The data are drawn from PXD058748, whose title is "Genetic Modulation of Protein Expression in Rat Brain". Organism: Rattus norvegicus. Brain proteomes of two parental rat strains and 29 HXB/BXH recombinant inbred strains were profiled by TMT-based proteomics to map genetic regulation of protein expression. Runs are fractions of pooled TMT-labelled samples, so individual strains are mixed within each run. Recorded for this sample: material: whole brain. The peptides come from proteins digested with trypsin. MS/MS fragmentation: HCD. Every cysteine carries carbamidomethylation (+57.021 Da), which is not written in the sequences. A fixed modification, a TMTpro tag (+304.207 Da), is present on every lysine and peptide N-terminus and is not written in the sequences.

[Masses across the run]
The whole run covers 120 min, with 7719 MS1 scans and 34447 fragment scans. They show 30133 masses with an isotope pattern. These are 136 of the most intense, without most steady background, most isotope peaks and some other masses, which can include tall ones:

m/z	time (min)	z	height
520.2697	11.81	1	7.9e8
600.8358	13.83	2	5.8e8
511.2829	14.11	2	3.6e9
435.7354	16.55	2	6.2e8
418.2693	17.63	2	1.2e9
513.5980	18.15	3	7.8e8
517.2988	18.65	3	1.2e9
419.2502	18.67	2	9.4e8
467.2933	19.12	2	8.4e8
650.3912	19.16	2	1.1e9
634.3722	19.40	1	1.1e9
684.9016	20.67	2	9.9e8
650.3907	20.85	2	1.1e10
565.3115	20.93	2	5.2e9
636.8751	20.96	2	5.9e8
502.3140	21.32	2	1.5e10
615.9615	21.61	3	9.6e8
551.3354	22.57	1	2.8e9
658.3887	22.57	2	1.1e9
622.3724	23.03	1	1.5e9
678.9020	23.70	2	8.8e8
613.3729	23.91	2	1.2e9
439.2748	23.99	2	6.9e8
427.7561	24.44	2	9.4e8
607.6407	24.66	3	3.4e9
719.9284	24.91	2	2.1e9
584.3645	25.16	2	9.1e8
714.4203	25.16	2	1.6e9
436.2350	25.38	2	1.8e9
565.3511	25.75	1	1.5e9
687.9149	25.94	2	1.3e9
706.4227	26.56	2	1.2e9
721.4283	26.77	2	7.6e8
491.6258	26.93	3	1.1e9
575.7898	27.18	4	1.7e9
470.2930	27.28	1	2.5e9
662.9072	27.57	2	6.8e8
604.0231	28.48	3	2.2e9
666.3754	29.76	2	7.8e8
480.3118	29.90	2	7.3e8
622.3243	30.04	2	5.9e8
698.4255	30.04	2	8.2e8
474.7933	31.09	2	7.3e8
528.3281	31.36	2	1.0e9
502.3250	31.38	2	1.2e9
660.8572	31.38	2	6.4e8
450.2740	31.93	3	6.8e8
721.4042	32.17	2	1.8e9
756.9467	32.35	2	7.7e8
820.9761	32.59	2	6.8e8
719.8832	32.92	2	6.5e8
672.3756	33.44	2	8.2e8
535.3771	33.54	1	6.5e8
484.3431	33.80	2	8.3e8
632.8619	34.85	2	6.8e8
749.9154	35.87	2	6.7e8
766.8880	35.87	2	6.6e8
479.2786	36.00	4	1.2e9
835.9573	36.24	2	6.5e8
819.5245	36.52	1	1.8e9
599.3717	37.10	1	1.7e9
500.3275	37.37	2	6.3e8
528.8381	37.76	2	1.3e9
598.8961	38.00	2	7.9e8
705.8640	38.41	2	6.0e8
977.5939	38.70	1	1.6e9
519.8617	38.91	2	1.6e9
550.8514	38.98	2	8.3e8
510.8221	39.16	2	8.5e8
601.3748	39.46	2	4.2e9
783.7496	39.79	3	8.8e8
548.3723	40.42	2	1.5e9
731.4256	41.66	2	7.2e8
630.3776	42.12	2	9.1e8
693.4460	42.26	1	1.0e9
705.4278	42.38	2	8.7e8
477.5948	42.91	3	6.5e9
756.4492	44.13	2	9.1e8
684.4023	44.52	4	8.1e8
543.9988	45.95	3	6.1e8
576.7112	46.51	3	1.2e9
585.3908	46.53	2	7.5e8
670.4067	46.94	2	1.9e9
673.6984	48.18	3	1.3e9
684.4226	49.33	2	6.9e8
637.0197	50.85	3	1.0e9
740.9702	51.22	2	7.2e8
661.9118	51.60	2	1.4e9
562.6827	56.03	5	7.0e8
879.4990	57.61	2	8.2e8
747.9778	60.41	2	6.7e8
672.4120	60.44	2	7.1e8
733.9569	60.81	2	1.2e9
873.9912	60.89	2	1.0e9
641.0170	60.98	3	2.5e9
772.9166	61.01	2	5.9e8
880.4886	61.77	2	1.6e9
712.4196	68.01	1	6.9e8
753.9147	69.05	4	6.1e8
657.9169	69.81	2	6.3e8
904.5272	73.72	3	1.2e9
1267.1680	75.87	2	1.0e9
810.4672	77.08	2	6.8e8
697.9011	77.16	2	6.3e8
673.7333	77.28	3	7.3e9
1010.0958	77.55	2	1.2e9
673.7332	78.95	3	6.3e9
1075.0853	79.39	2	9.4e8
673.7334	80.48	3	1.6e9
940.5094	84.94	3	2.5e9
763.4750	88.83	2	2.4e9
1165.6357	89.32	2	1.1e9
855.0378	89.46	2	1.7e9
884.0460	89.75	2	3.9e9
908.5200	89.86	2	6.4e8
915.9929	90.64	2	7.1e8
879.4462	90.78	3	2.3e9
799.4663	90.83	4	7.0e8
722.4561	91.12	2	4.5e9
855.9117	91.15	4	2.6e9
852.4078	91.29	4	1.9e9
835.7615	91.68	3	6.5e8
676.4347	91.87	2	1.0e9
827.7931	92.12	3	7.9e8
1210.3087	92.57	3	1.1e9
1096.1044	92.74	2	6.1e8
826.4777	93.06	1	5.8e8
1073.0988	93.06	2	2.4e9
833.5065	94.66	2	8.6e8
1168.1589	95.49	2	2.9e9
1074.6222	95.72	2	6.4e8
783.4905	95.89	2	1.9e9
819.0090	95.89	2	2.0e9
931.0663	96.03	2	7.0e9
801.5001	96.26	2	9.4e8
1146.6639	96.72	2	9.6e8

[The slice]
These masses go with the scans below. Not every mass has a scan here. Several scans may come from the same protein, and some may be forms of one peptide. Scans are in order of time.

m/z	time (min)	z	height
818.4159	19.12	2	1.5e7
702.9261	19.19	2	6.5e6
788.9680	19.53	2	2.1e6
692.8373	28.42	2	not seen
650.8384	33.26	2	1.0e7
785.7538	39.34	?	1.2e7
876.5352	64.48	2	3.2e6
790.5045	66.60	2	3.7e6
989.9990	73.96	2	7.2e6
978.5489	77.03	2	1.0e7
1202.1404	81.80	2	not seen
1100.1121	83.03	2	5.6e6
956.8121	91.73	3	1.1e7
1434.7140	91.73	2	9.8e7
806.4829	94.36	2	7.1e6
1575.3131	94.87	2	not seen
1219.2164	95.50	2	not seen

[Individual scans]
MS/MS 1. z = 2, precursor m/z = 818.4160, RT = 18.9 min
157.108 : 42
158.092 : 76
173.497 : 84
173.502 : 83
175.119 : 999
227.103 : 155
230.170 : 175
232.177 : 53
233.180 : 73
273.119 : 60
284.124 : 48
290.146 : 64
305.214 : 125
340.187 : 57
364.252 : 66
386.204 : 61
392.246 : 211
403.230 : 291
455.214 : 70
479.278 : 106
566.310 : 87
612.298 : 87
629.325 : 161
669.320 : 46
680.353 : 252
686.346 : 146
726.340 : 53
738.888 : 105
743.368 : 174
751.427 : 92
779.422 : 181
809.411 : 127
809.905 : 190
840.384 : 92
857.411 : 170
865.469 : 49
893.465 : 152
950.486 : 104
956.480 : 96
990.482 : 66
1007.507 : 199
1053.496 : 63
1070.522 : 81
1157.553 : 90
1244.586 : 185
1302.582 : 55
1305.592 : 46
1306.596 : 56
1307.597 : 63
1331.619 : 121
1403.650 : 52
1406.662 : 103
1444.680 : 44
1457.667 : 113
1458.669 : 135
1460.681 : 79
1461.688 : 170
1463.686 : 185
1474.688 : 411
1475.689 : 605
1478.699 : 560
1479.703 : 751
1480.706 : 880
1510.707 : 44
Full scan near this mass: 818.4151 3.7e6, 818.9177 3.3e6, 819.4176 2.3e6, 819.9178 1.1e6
Best match: SSSNVNGGPELDR, probability 0.99
Protein: Serine/threonine-protein kinase DCLK2 (Dclk2, Q5MPA9)
Peaks accounted for: y1-H2O 157.108, y1-NH3 158.092, y1 175.119, internal PE 227.103, y2-NH3 273.119, internal GPE 284.124, y2 290.146, intact tag 305.214, internal PEL 340.187, a1 364.252, y3-NH3 386.204, b1 392.246, y3 403.230, internal PELD 455.214, b2 479.278, b3 566.310, y5-NH3 612.298, y5 629.325, y6-NH3 669.320, b4 680.353, y6 686.346, y7-NH3 726.340, y7 743.368, a5 751.427, b5 779.422, parent-H2O++ 809.411, parent-NH3++ 809.905, y8-NH3 840.384, y8 857.411, a6 865.469, b6 893.465, b7 950.486, y9 956.480, b8-NH3 990.482, b8 1007.507, y10-NH3 1053.496, y10 1070.522, y11 1157.553, y12 1244.586, b12-NH3 1444.680

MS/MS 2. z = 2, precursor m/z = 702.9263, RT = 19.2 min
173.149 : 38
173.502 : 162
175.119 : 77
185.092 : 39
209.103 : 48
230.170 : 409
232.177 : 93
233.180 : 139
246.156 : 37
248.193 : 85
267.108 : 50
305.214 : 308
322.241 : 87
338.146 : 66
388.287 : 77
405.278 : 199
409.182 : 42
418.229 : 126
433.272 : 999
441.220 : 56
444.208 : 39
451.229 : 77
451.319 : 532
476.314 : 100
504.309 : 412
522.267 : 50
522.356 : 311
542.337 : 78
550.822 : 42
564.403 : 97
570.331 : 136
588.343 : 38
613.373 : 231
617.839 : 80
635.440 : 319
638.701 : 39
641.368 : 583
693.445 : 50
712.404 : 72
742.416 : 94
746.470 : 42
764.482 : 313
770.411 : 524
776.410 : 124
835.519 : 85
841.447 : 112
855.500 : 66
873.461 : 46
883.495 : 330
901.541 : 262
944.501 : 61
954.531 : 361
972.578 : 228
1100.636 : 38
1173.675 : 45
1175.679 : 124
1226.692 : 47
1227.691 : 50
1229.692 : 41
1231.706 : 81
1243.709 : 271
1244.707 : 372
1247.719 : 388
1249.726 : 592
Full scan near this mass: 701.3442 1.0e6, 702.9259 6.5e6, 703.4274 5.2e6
Best match: QAHELAK, probability 0.99
Protein: GTPase NRas (Nras, Q04970)
Peaks accounted for: internal AH 209.103, internal HE 267.108, intact tag 305.214, internal AHE 338.146, a1 405.278, b1 433.272, internal AHEL 451.229, y1 451.319, a2 476.314, b2 504.309, y2 522.356, a3 613.373, y3 635.440, b3 641.368, a4 742.416, y4-H2O 746.470, y4 764.482, b4 770.411, a5 855.500, b5 883.495, y5 901.541, b6 954.531, y6 972.578

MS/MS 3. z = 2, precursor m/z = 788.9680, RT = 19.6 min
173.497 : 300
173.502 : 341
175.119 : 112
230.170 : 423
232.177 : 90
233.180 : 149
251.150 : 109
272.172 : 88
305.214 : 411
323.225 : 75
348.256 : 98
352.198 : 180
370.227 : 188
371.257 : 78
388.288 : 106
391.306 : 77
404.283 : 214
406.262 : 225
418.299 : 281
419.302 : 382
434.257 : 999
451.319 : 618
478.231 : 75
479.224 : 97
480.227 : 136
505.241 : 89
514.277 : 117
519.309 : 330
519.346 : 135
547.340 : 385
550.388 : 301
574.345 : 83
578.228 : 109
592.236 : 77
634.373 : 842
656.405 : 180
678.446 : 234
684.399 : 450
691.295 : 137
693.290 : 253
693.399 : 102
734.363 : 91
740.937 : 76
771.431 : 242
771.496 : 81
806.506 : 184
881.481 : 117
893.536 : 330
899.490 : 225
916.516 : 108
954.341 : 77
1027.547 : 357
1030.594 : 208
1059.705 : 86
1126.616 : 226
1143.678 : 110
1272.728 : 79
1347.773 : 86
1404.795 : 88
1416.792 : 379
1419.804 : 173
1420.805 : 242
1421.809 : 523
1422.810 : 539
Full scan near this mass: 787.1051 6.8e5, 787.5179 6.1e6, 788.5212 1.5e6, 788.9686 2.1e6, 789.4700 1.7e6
Best match: EIHSQQVK, probability 0.99
Protein: Syntaxin-18 (Stx18, Q68FW4)
Peaks accounted for: intact tag 305.214, a1 406.262, b1 434.257, y1 451.319, b6++ 514.277, a2 519.346, b2 547.340, y2 550.388, a3 656.405, y3 678.446, b3 684.399, b4 771.431, y4 806.506, b5-H2O 881.481, y5 893.536, b5 899.490, b6 1027.547, y6 1030.594, b7 1126.616, y7 1143.678

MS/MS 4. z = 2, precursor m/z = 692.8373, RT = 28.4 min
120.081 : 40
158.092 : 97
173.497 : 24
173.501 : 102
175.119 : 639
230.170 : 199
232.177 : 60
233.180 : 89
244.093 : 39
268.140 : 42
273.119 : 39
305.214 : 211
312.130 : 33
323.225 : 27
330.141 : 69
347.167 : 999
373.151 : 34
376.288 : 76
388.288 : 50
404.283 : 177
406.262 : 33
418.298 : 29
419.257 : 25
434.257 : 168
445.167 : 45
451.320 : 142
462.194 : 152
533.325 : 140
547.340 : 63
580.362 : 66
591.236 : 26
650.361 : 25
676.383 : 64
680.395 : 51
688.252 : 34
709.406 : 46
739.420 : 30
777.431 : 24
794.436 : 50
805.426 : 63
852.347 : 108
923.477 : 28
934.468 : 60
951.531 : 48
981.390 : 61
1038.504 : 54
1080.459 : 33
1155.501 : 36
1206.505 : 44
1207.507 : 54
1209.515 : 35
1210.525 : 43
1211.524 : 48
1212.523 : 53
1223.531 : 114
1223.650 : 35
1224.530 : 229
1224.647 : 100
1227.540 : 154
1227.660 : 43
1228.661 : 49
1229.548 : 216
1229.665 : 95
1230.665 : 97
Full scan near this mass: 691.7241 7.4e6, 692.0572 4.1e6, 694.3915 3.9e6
Best match: VEFNEDGDR, probability 0.99
Protein: Glutamate receptor ionotropic, NMDA 1 (Grin1, P35439)
Peaks accounted for: immonium F 120.081, y1-NH3 158.092, y1 175.119, internal NE 244.093, y2-NH3 273.119, intact tag 305.214, y3-NH3 330.141, y3 347.167, a1 376.288, b1 404.283, y4-NH3 445.167, y4 462.194, b2 533.325, y5 591.236, b3 680.395, y6-NH3 688.252, b4 794.436, y7 852.347, b5 923.477, y8 981.390, b6 1038.504

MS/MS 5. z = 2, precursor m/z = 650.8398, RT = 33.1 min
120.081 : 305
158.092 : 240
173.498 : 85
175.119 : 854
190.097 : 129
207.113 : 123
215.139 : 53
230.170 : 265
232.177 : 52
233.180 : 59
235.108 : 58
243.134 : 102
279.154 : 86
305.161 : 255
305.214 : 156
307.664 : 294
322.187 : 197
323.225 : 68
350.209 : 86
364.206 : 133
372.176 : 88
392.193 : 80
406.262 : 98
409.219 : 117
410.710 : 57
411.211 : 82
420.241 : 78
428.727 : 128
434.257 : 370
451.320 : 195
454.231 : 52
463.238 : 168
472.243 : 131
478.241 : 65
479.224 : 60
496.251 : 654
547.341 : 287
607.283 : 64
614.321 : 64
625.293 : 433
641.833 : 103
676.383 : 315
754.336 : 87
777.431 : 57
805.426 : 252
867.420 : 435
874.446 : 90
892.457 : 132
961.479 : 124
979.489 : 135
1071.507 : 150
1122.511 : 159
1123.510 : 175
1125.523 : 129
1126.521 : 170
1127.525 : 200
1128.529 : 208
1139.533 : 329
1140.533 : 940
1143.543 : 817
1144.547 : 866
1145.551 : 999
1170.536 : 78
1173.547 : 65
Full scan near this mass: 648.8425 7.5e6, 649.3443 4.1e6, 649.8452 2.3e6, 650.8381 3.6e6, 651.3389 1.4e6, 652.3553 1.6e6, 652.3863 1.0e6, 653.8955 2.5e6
Best match: ELEESSFR, probability 0.99
Protein: Insulin receptor (Insr, P15127)
Peaks accounted for: immonium F 120.081, y1-NH3 158.092, y1 175.119, internal SF-CO 207.113, internal LE-CO 215.139, internal SF 235.108, internal LE 243.134, y2-NH3 305.161, intact tag 305.214, y2 322.187, internal LEE 372.176, y3-NH3 392.193, a1 406.262, y3 409.219, b1 434.257, y4-H2O 478.241, y4-NH3 479.224, y4 496.251, b2 547.341, y5-H2O 607.283, y5 625.293, parent-H2O++ 641.833, b3 676.383, y6 754.336, a4 777.431, b4 805.426, y7 867.420, b5-H2O 874.446, b5 892.457, b6-H2O 961.479, b6 979.489

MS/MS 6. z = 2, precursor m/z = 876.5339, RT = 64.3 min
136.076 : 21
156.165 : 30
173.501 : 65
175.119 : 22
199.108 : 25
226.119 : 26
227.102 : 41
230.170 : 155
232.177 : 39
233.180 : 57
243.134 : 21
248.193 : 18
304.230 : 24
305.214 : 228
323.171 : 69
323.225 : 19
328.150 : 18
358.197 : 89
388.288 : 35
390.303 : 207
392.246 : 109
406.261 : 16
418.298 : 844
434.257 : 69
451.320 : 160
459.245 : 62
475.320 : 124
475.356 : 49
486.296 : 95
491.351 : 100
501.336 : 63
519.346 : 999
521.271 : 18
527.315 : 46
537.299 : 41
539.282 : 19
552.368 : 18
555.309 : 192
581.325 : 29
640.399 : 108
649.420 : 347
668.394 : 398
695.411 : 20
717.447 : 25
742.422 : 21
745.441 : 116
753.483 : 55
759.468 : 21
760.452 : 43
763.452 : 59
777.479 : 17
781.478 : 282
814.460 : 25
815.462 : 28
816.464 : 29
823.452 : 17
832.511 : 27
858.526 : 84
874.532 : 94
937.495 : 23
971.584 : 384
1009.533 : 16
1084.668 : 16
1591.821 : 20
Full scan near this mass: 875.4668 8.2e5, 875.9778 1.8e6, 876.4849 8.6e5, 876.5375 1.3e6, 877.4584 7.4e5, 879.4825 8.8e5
Best match: SYLLPPQPTK, probability 0.99
Protein: RCAN family member 3 (Rcan3, F7ENE7)
Peaks accounted for: immonium Y 136.076, intact tag 305.214, internal PPQ 323.171, b1 392.246, y1 451.320, y6++ 486.296, internal PPQPT 521.271, a2 527.315, b2-H2O 537.299, y2 552.368, b2 555.309, a3 640.399, y3 649.420, b3 668.394, a4 753.483, y4-H2O 759.468, y4-NH3 760.452, y4 777.479, b4 781.478, y5 874.532, y6 971.584, y7 1084.668

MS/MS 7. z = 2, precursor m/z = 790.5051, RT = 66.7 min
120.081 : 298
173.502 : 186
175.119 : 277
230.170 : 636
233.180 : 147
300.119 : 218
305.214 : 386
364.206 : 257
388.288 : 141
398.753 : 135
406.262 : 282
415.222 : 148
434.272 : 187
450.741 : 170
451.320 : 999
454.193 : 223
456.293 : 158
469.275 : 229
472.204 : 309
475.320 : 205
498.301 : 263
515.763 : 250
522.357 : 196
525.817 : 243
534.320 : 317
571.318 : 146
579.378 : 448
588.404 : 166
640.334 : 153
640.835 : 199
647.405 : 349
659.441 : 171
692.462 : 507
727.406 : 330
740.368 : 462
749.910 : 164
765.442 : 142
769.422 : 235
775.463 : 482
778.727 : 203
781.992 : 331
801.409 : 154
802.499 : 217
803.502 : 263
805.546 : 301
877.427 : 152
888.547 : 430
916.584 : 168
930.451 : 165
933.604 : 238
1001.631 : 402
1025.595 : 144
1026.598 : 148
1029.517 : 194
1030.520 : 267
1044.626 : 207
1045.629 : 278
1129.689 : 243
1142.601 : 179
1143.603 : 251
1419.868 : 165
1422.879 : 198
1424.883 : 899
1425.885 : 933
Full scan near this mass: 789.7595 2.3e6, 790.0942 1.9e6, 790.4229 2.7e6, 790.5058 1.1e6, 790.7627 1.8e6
Best match: TQLQLLQK, probability 0.99
Protein: Golgin A3 (Golga3, D3ZLD5)
Peaks accounted for: intact tag 305.214, b1 406.262, y1 451.320, b2 534.320, y2 579.378, b3 647.405, y3 692.462, b4 775.463, parent-NH3++ 781.992, y4 805.546, b5 888.547, y5-NH3 916.584, y5 933.604, b6 1001.631, b7 1129.689

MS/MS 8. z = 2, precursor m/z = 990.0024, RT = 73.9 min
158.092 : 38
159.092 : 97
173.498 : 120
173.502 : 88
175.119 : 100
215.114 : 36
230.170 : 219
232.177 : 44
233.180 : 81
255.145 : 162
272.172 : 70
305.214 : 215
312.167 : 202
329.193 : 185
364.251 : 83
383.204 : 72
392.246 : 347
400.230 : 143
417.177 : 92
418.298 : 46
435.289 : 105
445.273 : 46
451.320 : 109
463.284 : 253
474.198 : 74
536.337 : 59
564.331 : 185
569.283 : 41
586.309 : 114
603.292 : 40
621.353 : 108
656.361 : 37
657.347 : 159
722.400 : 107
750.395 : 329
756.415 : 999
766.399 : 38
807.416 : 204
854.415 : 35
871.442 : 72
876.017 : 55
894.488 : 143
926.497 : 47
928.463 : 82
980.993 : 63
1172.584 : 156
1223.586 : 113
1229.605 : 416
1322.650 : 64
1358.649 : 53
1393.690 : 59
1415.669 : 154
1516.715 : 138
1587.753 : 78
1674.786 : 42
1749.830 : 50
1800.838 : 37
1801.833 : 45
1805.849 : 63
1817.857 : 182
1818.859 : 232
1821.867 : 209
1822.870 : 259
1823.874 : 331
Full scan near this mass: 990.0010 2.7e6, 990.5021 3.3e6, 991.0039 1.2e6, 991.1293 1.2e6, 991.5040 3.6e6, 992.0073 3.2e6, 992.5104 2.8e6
Best match: SATGEGPFGDVAWAGPR, probability 0.99
Protein: Potassium voltage-gated channel subfamily KQT member 2 (Kcnq2, O88943)
Peaks accounted for: y1-NH3 158.092, immonium W 159.092, y1 175.119, y2-NH3 255.145, y2 272.172, intact tag 305.214, y3-NH3 312.167, y3 329.193, a1 364.251, y4-NH3 383.204, b1 392.246, y4 400.230, internal PFGD 417.177, a2 435.289, b2-H2O 445.273, b2 463.284, a3 536.337, b3 564.331, y5-NH3 569.283, y5 586.309, b4 621.353, y6 657.347, a5 722.400, b5 750.395, y7 756.415, b6 807.416, y8-NH3 854.415, y8 871.442, y9 928.463, parent-H2O++ 980.993, y11 1172.584, b10 1223.586, y12 1229.605, b11 1322.650, y13 1358.649, b12 1393.690, y14 1415.669, y15 1516.715, y16 1587.753

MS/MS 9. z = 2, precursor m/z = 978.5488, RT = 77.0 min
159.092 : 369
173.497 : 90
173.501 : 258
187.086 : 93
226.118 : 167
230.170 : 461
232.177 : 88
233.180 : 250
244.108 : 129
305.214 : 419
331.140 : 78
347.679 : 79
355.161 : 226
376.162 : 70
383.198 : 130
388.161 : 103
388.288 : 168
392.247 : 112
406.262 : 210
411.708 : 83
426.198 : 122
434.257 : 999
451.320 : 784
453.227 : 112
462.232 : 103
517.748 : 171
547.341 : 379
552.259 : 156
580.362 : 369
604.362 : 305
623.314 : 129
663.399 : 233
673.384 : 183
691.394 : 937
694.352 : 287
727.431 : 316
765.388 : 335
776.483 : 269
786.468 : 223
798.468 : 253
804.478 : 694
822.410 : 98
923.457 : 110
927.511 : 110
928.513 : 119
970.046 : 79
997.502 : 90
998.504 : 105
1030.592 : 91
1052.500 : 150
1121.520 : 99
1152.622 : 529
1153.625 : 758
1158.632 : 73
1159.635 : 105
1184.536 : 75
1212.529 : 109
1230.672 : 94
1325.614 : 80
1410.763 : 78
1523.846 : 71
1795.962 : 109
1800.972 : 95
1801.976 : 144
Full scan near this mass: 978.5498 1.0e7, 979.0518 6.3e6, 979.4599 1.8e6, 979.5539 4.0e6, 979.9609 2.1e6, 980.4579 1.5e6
Best match: ELGSLPQEAFEK, probability 0.99
Protein: Structural maintenance of chromosomes protein 3 (Smc3, P97690)
Peaks accounted for: internal PQ 226.118, intact tag 305.214, internal PQE 355.161, a1 406.262, internal PQEA 426.198, b1 434.257, y1 451.320, b2 547.341, y2 580.362, b3 604.362, a4 663.399, b4-H2O 673.384, b4 691.394, y3 727.431, a5 776.483, b5-H2O 786.468, y4 798.468, b5 804.478, y5 927.511, y5 isotope 928.513, parent-NH3++ 970.046, y7 1152.622, b8 1158.632, b8 isotope 1159.635

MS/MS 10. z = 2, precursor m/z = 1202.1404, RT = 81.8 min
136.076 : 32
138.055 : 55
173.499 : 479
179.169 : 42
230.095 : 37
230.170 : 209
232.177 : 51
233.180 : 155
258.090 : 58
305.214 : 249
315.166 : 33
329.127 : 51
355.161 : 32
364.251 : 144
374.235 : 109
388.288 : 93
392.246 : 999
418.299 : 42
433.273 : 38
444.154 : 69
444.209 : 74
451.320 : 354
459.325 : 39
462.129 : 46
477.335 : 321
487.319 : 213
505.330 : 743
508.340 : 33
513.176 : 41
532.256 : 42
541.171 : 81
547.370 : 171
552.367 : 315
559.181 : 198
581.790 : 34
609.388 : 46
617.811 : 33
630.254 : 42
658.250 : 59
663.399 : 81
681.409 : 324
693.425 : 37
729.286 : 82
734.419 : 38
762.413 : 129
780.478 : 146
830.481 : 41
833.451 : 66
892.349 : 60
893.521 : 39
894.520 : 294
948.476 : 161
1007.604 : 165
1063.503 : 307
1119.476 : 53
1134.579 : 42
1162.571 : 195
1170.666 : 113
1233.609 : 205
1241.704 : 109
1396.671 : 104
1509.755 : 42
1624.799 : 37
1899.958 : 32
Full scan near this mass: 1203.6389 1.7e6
Best match: SLPCADDVAYINVETK, probability 0.99
Protein: GSK3B-interacting protein (Gskip, Q5PPI3)
Peaks accounted for: immonium Y 136.076, internal PC-CO 230.095, internal PC 258.090, intact tag 305.214, internal PCA 329.127, a1 364.251, b1 392.246, internal PCAD 444.154, internal NVET 444.209, y1 451.320, internal CADD 462.129, a2 477.335, b2-H2O 487.319, b2 505.330, y2 552.367, internal PCADD 559.181, internal PCADDV 658.250, y3-H2O 663.399, y3 681.409, a4 734.419, b4 762.413, y4 780.478, b5 833.451, y5 894.520, b6 948.476, y6 1007.604, b7 1063.503, a8 1134.579, b8 1162.571, y7 1170.666, b9 1233.609, y8 1241.704, b10 1396.671, b11 1509.755

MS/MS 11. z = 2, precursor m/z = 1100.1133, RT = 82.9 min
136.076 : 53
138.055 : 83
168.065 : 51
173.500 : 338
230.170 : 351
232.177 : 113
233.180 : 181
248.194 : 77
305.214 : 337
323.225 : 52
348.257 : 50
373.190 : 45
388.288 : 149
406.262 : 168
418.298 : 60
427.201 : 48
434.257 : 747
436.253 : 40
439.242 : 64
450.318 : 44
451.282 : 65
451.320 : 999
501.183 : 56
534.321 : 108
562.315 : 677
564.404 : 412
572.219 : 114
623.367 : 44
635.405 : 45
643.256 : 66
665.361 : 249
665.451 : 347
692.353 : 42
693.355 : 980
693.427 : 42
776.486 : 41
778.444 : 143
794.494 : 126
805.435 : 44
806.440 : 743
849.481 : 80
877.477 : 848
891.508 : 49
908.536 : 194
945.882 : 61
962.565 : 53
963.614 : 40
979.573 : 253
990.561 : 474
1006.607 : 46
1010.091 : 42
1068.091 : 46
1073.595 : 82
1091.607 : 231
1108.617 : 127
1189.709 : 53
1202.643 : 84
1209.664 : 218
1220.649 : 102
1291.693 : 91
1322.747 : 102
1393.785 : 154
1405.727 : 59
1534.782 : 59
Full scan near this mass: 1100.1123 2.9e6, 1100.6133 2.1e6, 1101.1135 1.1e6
Best match: EQMIALTEANETLK, probability 0.99
Protein: Golgin A3 (Golga3, D3ZLD5)
Peaks accounted for: intact tag 305.214, internal QMI 373.190, a1 406.262, b1 434.257, y1 451.320, a2 534.321, b2 562.315, y2 564.404, a3 665.361, y3 665.451, b3 693.355, y4-H2O 776.486, a4 778.444, y4 794.494, b4 806.440, a5 849.481, b5 877.477, y5-NH3 891.508, y5 908.536, a6 962.565, y6 979.573, b6 990.561, b7-H2O 1073.595, b7 1091.607, y7 1108.617, b8-H2O 1202.643, y8 1209.664, b8 1220.649, b9 1291.693, y9 1322.747, y10 1393.785, b10 1405.727, b11 1534.782

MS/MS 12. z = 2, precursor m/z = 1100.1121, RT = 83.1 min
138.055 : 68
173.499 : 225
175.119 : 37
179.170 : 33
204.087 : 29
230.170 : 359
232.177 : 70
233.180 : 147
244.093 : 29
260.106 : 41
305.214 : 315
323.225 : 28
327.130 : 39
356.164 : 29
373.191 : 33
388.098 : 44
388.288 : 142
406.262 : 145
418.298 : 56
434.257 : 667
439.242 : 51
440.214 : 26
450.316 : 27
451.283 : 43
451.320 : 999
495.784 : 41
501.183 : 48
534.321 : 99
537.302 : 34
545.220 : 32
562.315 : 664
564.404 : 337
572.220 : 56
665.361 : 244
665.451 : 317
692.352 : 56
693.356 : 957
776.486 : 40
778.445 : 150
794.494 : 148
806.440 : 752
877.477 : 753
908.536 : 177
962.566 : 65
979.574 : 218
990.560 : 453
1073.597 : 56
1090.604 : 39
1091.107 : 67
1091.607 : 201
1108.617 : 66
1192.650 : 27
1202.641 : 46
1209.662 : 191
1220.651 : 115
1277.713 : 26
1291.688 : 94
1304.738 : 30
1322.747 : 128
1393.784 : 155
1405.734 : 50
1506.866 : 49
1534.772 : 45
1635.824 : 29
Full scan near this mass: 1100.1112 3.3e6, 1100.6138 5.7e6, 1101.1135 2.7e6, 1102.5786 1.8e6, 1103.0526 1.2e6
Same precursor as scan 11 and at about the same time. The peaks in common include that scan's y3, y4, y5, y6, y7, y8, y9 and y10.
Best match: EQMIALTEANETLK, probability 0.99
Protein: Golgin A3 (Golga3, D3ZLD5)
Peaks accounted for: internal NE 244.093, internal QM 260.106, intact tag 305.214, internal QMI 373.191, a1 406.262, b1 434.257, y1 451.320, a2 534.321, b2 562.315, y2 564.404, a3 665.361, y3 665.451, b3 693.356, y4-H2O 776.486, a4 778.445, y4 794.494, b4 806.440, b5 877.477, y5 908.536, a6 962.566, y6 979.574, b6 990.560, b7-H2O 1073.597, y7-H2O 1090.604, parent-H2O++ 1091.107, b7 1091.607, y7 1108.617, a8 1192.650, b8-H2O 1202.641, y8 1209.662, b8 1220.651, b9 1291.688, y9-H2O 1304.738, y9 1322.747, y10 1393.784, b10 1405.734, y11 1506.866, b11 1534.772, b12 1635.824

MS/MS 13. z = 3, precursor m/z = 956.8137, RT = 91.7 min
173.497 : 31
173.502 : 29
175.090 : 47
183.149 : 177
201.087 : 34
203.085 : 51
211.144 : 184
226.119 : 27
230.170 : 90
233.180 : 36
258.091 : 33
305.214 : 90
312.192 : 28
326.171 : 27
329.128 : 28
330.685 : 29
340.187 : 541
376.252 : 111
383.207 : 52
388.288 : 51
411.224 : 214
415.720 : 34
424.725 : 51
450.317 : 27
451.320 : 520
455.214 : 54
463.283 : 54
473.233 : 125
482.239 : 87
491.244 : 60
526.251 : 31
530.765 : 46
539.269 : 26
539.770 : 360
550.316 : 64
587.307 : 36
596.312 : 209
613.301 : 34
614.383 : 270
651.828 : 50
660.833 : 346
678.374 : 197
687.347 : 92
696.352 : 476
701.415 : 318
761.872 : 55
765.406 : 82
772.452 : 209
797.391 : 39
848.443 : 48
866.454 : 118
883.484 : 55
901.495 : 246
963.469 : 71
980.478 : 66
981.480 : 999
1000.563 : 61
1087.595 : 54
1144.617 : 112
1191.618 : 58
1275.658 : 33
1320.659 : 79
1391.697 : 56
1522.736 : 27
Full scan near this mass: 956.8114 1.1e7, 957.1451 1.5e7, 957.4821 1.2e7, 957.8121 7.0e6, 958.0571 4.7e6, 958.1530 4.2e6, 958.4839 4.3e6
Best match: ASSQSTDPLEAMAMGSVEASYK, probability 0.99
Protein: Pyruvate kinase PKM (Pkm, P11980)
Peaks accounted for: internal AM-CO 175.090, internal PL-CO 183.149, internal EA 201.087, internal AM 203.085, internal PL 211.144, intact tag 305.214, internal DPL 326.171, internal PLE 340.187, b1 376.252, internal PLEA 411.224, y1 451.320, internal DPLE 455.214, b2 463.283, b3 550.316, internal PLEAMA 613.301, y2 614.383, b4 678.374, y3 701.415, b5 765.406, y4 772.452, b6-H2O 848.443, b6 866.454, y5-H2O 883.484, y5 901.495, b7-H2O 963.469, b7 981.480, y6 1000.563, y7 1087.595, y8 1144.617, b9 1191.618, y9 1275.658, b10 1320.659, b11 1391.697, b12 1522.736

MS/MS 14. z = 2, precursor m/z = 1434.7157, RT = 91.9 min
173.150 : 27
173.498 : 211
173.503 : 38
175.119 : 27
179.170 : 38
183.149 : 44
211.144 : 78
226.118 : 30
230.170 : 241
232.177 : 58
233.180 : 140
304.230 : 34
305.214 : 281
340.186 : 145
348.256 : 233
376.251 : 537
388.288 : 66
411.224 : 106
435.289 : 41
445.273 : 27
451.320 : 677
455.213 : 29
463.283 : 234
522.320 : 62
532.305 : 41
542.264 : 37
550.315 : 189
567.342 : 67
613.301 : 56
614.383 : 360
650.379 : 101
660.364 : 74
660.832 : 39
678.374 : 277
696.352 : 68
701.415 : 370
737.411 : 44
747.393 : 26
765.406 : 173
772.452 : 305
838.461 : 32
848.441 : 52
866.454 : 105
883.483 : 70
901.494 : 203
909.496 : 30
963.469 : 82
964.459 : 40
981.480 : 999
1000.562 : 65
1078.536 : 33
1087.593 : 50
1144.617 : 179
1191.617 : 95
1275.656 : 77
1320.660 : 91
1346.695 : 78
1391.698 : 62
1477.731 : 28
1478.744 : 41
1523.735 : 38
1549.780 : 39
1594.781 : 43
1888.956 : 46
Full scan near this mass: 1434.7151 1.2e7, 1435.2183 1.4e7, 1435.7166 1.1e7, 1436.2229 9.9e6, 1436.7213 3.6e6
Same neutral mass as scan 13, at another charge and at about the same time. Recurring here: scan 13's y2, y3, y4, y5, y6, y7, y8 and y9.
Best match: ASSQSTDPLEAMAMGSVEASYK, probability 0.99
Protein: Pyruvate kinase PKM (Pkm, P11980)
Peaks accounted for: internal PL-CO 183.149, internal PL 211.144, intact tag 305.214, internal PLE 340.186, a1 348.256, b1 376.251, internal PLEA 411.224, a2 435.289, b2-H2O 445.273, y1 451.320, internal DPLE 455.213, b2 463.283, a3 522.320, b3-H2O 532.305, internal PLEAM 542.264, b3 550.315, internal PLEAMA 613.301, y2 614.383, a4 650.379, b4-H2O 660.364, b4 678.374, y3 701.415, a5 737.411, b5-H2O 747.393, b5 765.406, y4 772.452, a6 838.461, b6-H2O 848.441, b6 866.454, y5-H2O 883.483, y5 901.494, b7-H2O 963.469, b7-NH3 964.459, b7 981.480, y6 1000.562, b8 1078.536, y7 1087.593, y8 1144.617, b9 1191.617, y9 1275.656, b10 1320.660, y10 1346.695, b11 1391.698, y11 1477.731, y11 isotope 1478.744

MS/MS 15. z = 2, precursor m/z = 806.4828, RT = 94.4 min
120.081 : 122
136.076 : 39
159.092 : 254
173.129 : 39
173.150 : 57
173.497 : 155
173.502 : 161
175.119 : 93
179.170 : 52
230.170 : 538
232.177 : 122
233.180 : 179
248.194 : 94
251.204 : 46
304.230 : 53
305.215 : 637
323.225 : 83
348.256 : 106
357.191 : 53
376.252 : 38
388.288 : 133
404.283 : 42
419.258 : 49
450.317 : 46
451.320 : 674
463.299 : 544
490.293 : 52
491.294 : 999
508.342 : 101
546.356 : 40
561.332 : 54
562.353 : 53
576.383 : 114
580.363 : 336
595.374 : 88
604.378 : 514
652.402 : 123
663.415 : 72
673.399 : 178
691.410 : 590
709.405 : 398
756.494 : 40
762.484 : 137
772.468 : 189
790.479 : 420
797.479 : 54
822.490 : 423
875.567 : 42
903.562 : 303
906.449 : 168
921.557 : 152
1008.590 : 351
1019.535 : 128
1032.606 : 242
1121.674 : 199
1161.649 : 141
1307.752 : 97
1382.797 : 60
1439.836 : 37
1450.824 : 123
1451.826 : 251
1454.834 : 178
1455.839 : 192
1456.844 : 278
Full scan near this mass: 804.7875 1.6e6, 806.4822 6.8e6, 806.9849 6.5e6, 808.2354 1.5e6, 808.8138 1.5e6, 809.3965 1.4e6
Best match: WLSVLEEK, probability 0.99
Protein: Acetoacetyl-CoA synthetase (Aacs, Q9JMI1)
Peaks accounted for: immonium W 159.092, intact tag 305.215, y1 451.320, a1 463.299, b1 491.294, y2-H2O 562.353, a2 576.383, y2 580.363, b2 604.378, a3 663.415, b3-H2O 673.399, b3 691.410, y3 709.405, a4 762.484, b4-H2O 772.468, b4 790.479, parent-H2O++ 797.479, y4 822.490, a5 875.567, b5 903.562, y5 921.557, y6 1008.590, b6 1032.606, y7 1121.674, b7 1161.649

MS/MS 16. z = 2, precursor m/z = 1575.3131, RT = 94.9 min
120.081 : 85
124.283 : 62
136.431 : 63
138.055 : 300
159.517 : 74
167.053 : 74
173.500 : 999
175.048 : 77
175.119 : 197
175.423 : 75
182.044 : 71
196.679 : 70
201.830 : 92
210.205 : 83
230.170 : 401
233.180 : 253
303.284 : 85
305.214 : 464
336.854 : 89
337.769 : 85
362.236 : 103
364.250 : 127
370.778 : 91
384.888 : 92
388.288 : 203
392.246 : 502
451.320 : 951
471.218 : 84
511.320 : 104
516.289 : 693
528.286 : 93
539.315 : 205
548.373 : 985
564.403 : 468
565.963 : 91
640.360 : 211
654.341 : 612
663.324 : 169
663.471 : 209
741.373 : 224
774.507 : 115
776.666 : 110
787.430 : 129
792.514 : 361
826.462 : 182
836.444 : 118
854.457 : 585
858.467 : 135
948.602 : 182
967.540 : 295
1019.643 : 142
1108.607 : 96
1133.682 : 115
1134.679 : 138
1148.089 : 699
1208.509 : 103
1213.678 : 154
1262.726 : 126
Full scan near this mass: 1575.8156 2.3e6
Best match: SFDSLISSNCTEELENAGVEVLK, probability 0.99
Protein: Glutathione reductase (Gsr, A0A8I6A0A3)
Peaks accounted for: immonium F 120.081, intact tag 305.214, a1 364.250, b1 392.246, y1 451.320, a2 511.320, b2 539.315, y2 564.403, b3 654.341, y3 663.471, b4 741.373, y4-H2O 774.507, y4 792.514, a5 826.462, b5-H2O 836.444, b5 854.457, y6 948.602, b6 967.540, y7 1019.643, y8 1133.682, y8 isotope 1134.679, y9 1262.726

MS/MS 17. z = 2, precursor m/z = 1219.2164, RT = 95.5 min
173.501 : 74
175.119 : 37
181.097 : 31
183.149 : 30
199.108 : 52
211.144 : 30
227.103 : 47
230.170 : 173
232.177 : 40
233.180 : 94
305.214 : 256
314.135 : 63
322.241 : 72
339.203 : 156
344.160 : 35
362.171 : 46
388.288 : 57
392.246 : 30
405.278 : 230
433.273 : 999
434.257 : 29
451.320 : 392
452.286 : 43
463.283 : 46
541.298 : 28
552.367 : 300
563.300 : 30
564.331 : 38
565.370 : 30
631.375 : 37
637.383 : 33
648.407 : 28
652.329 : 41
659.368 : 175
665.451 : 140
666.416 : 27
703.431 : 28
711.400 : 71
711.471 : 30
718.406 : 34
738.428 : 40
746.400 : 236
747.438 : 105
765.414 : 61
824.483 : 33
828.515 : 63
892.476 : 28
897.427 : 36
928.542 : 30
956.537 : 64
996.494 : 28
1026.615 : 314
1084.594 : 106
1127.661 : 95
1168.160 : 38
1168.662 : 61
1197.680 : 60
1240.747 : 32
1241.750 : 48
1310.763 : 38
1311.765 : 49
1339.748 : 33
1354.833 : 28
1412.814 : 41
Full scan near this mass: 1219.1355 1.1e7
Best match: QPESPLQLLTPTYITK, probability 0.99
Protein: Sentrin-specific protease 8 (Senp8, Q5FVJ8)
Peaks accounted for: internal TP-H2O 181.097, internal PL-CO 183.149, internal TP 199.108, internal PL 211.144, internal PE 227.103, intact tag 305.214, internal PES 314.135, internal PLQ 339.203, internal PTY-H2O 344.160, internal PTY 362.171, a1 405.278, b1 433.273, y1 451.320, internal PLQL 452.286, y2 552.367, internal PLQLL 565.370, a3 631.375, internal PESPLQ 652.329, b3 659.368, y3 665.451, internal PLQLLT 666.416, a4 718.406, b4 746.400, y4 828.515, a6 928.542, b6 956.537, y6 1026.615, b7 1084.594, y7 1127.661, b8 1197.680, y8 1240.747, y8 isotope 1241.750, b9 1310.763, b9 isotope 1311.765

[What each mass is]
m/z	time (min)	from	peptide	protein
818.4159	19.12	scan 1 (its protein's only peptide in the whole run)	SSSNVNGGPELDR	Dclk2 (rests on one peptide)
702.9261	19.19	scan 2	QAHELAK	Nras
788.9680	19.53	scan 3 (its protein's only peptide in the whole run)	EIHSQQVK	Stx18 (rests on one peptide)
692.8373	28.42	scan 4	VEFNEDGDR	Grin1
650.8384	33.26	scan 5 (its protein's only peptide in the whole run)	ELEESSFR	Insr (rests on one peptide)
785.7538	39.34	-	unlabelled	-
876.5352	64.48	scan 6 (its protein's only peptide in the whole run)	SYLLPPQPTK	Rcan3 (rests on one peptide)
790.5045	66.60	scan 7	TQLQLLQK	Golga3
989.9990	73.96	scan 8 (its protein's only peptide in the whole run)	SATGEGPFGDVAWAGPR	Kcnq2 (rests on one peptide)
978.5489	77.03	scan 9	ELGSLPQEAFEK	Smc3
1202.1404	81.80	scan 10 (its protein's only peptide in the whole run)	SLPCADDVAYINVETK	Gskip (rests on one peptide)
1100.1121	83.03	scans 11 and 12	EQMIALTEANETLK	Golga3
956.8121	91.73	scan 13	ASSQSTDPLEAMAMGSVEASYK	Pkm
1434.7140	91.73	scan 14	ASSQSTDPLEAMAMGSVEASYK	Pkm
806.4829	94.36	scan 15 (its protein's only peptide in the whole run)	WLSVLEEK	Aacs (rests on one peptide)
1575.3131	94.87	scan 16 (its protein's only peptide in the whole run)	SFDSLISSNCTEELENAGVEVLK	Gsr (rests on one peptide)
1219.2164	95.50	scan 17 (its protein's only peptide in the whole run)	QPESPLQLLTPTYITK	Senp8 (rests on one peptide)

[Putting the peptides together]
- Scans 7, 11 and 12: 2 peptides of Golgin A3 (Golga3, D3ZLD5). These scans cover residues 940-953 and 1259-1266 of its 1487 residues.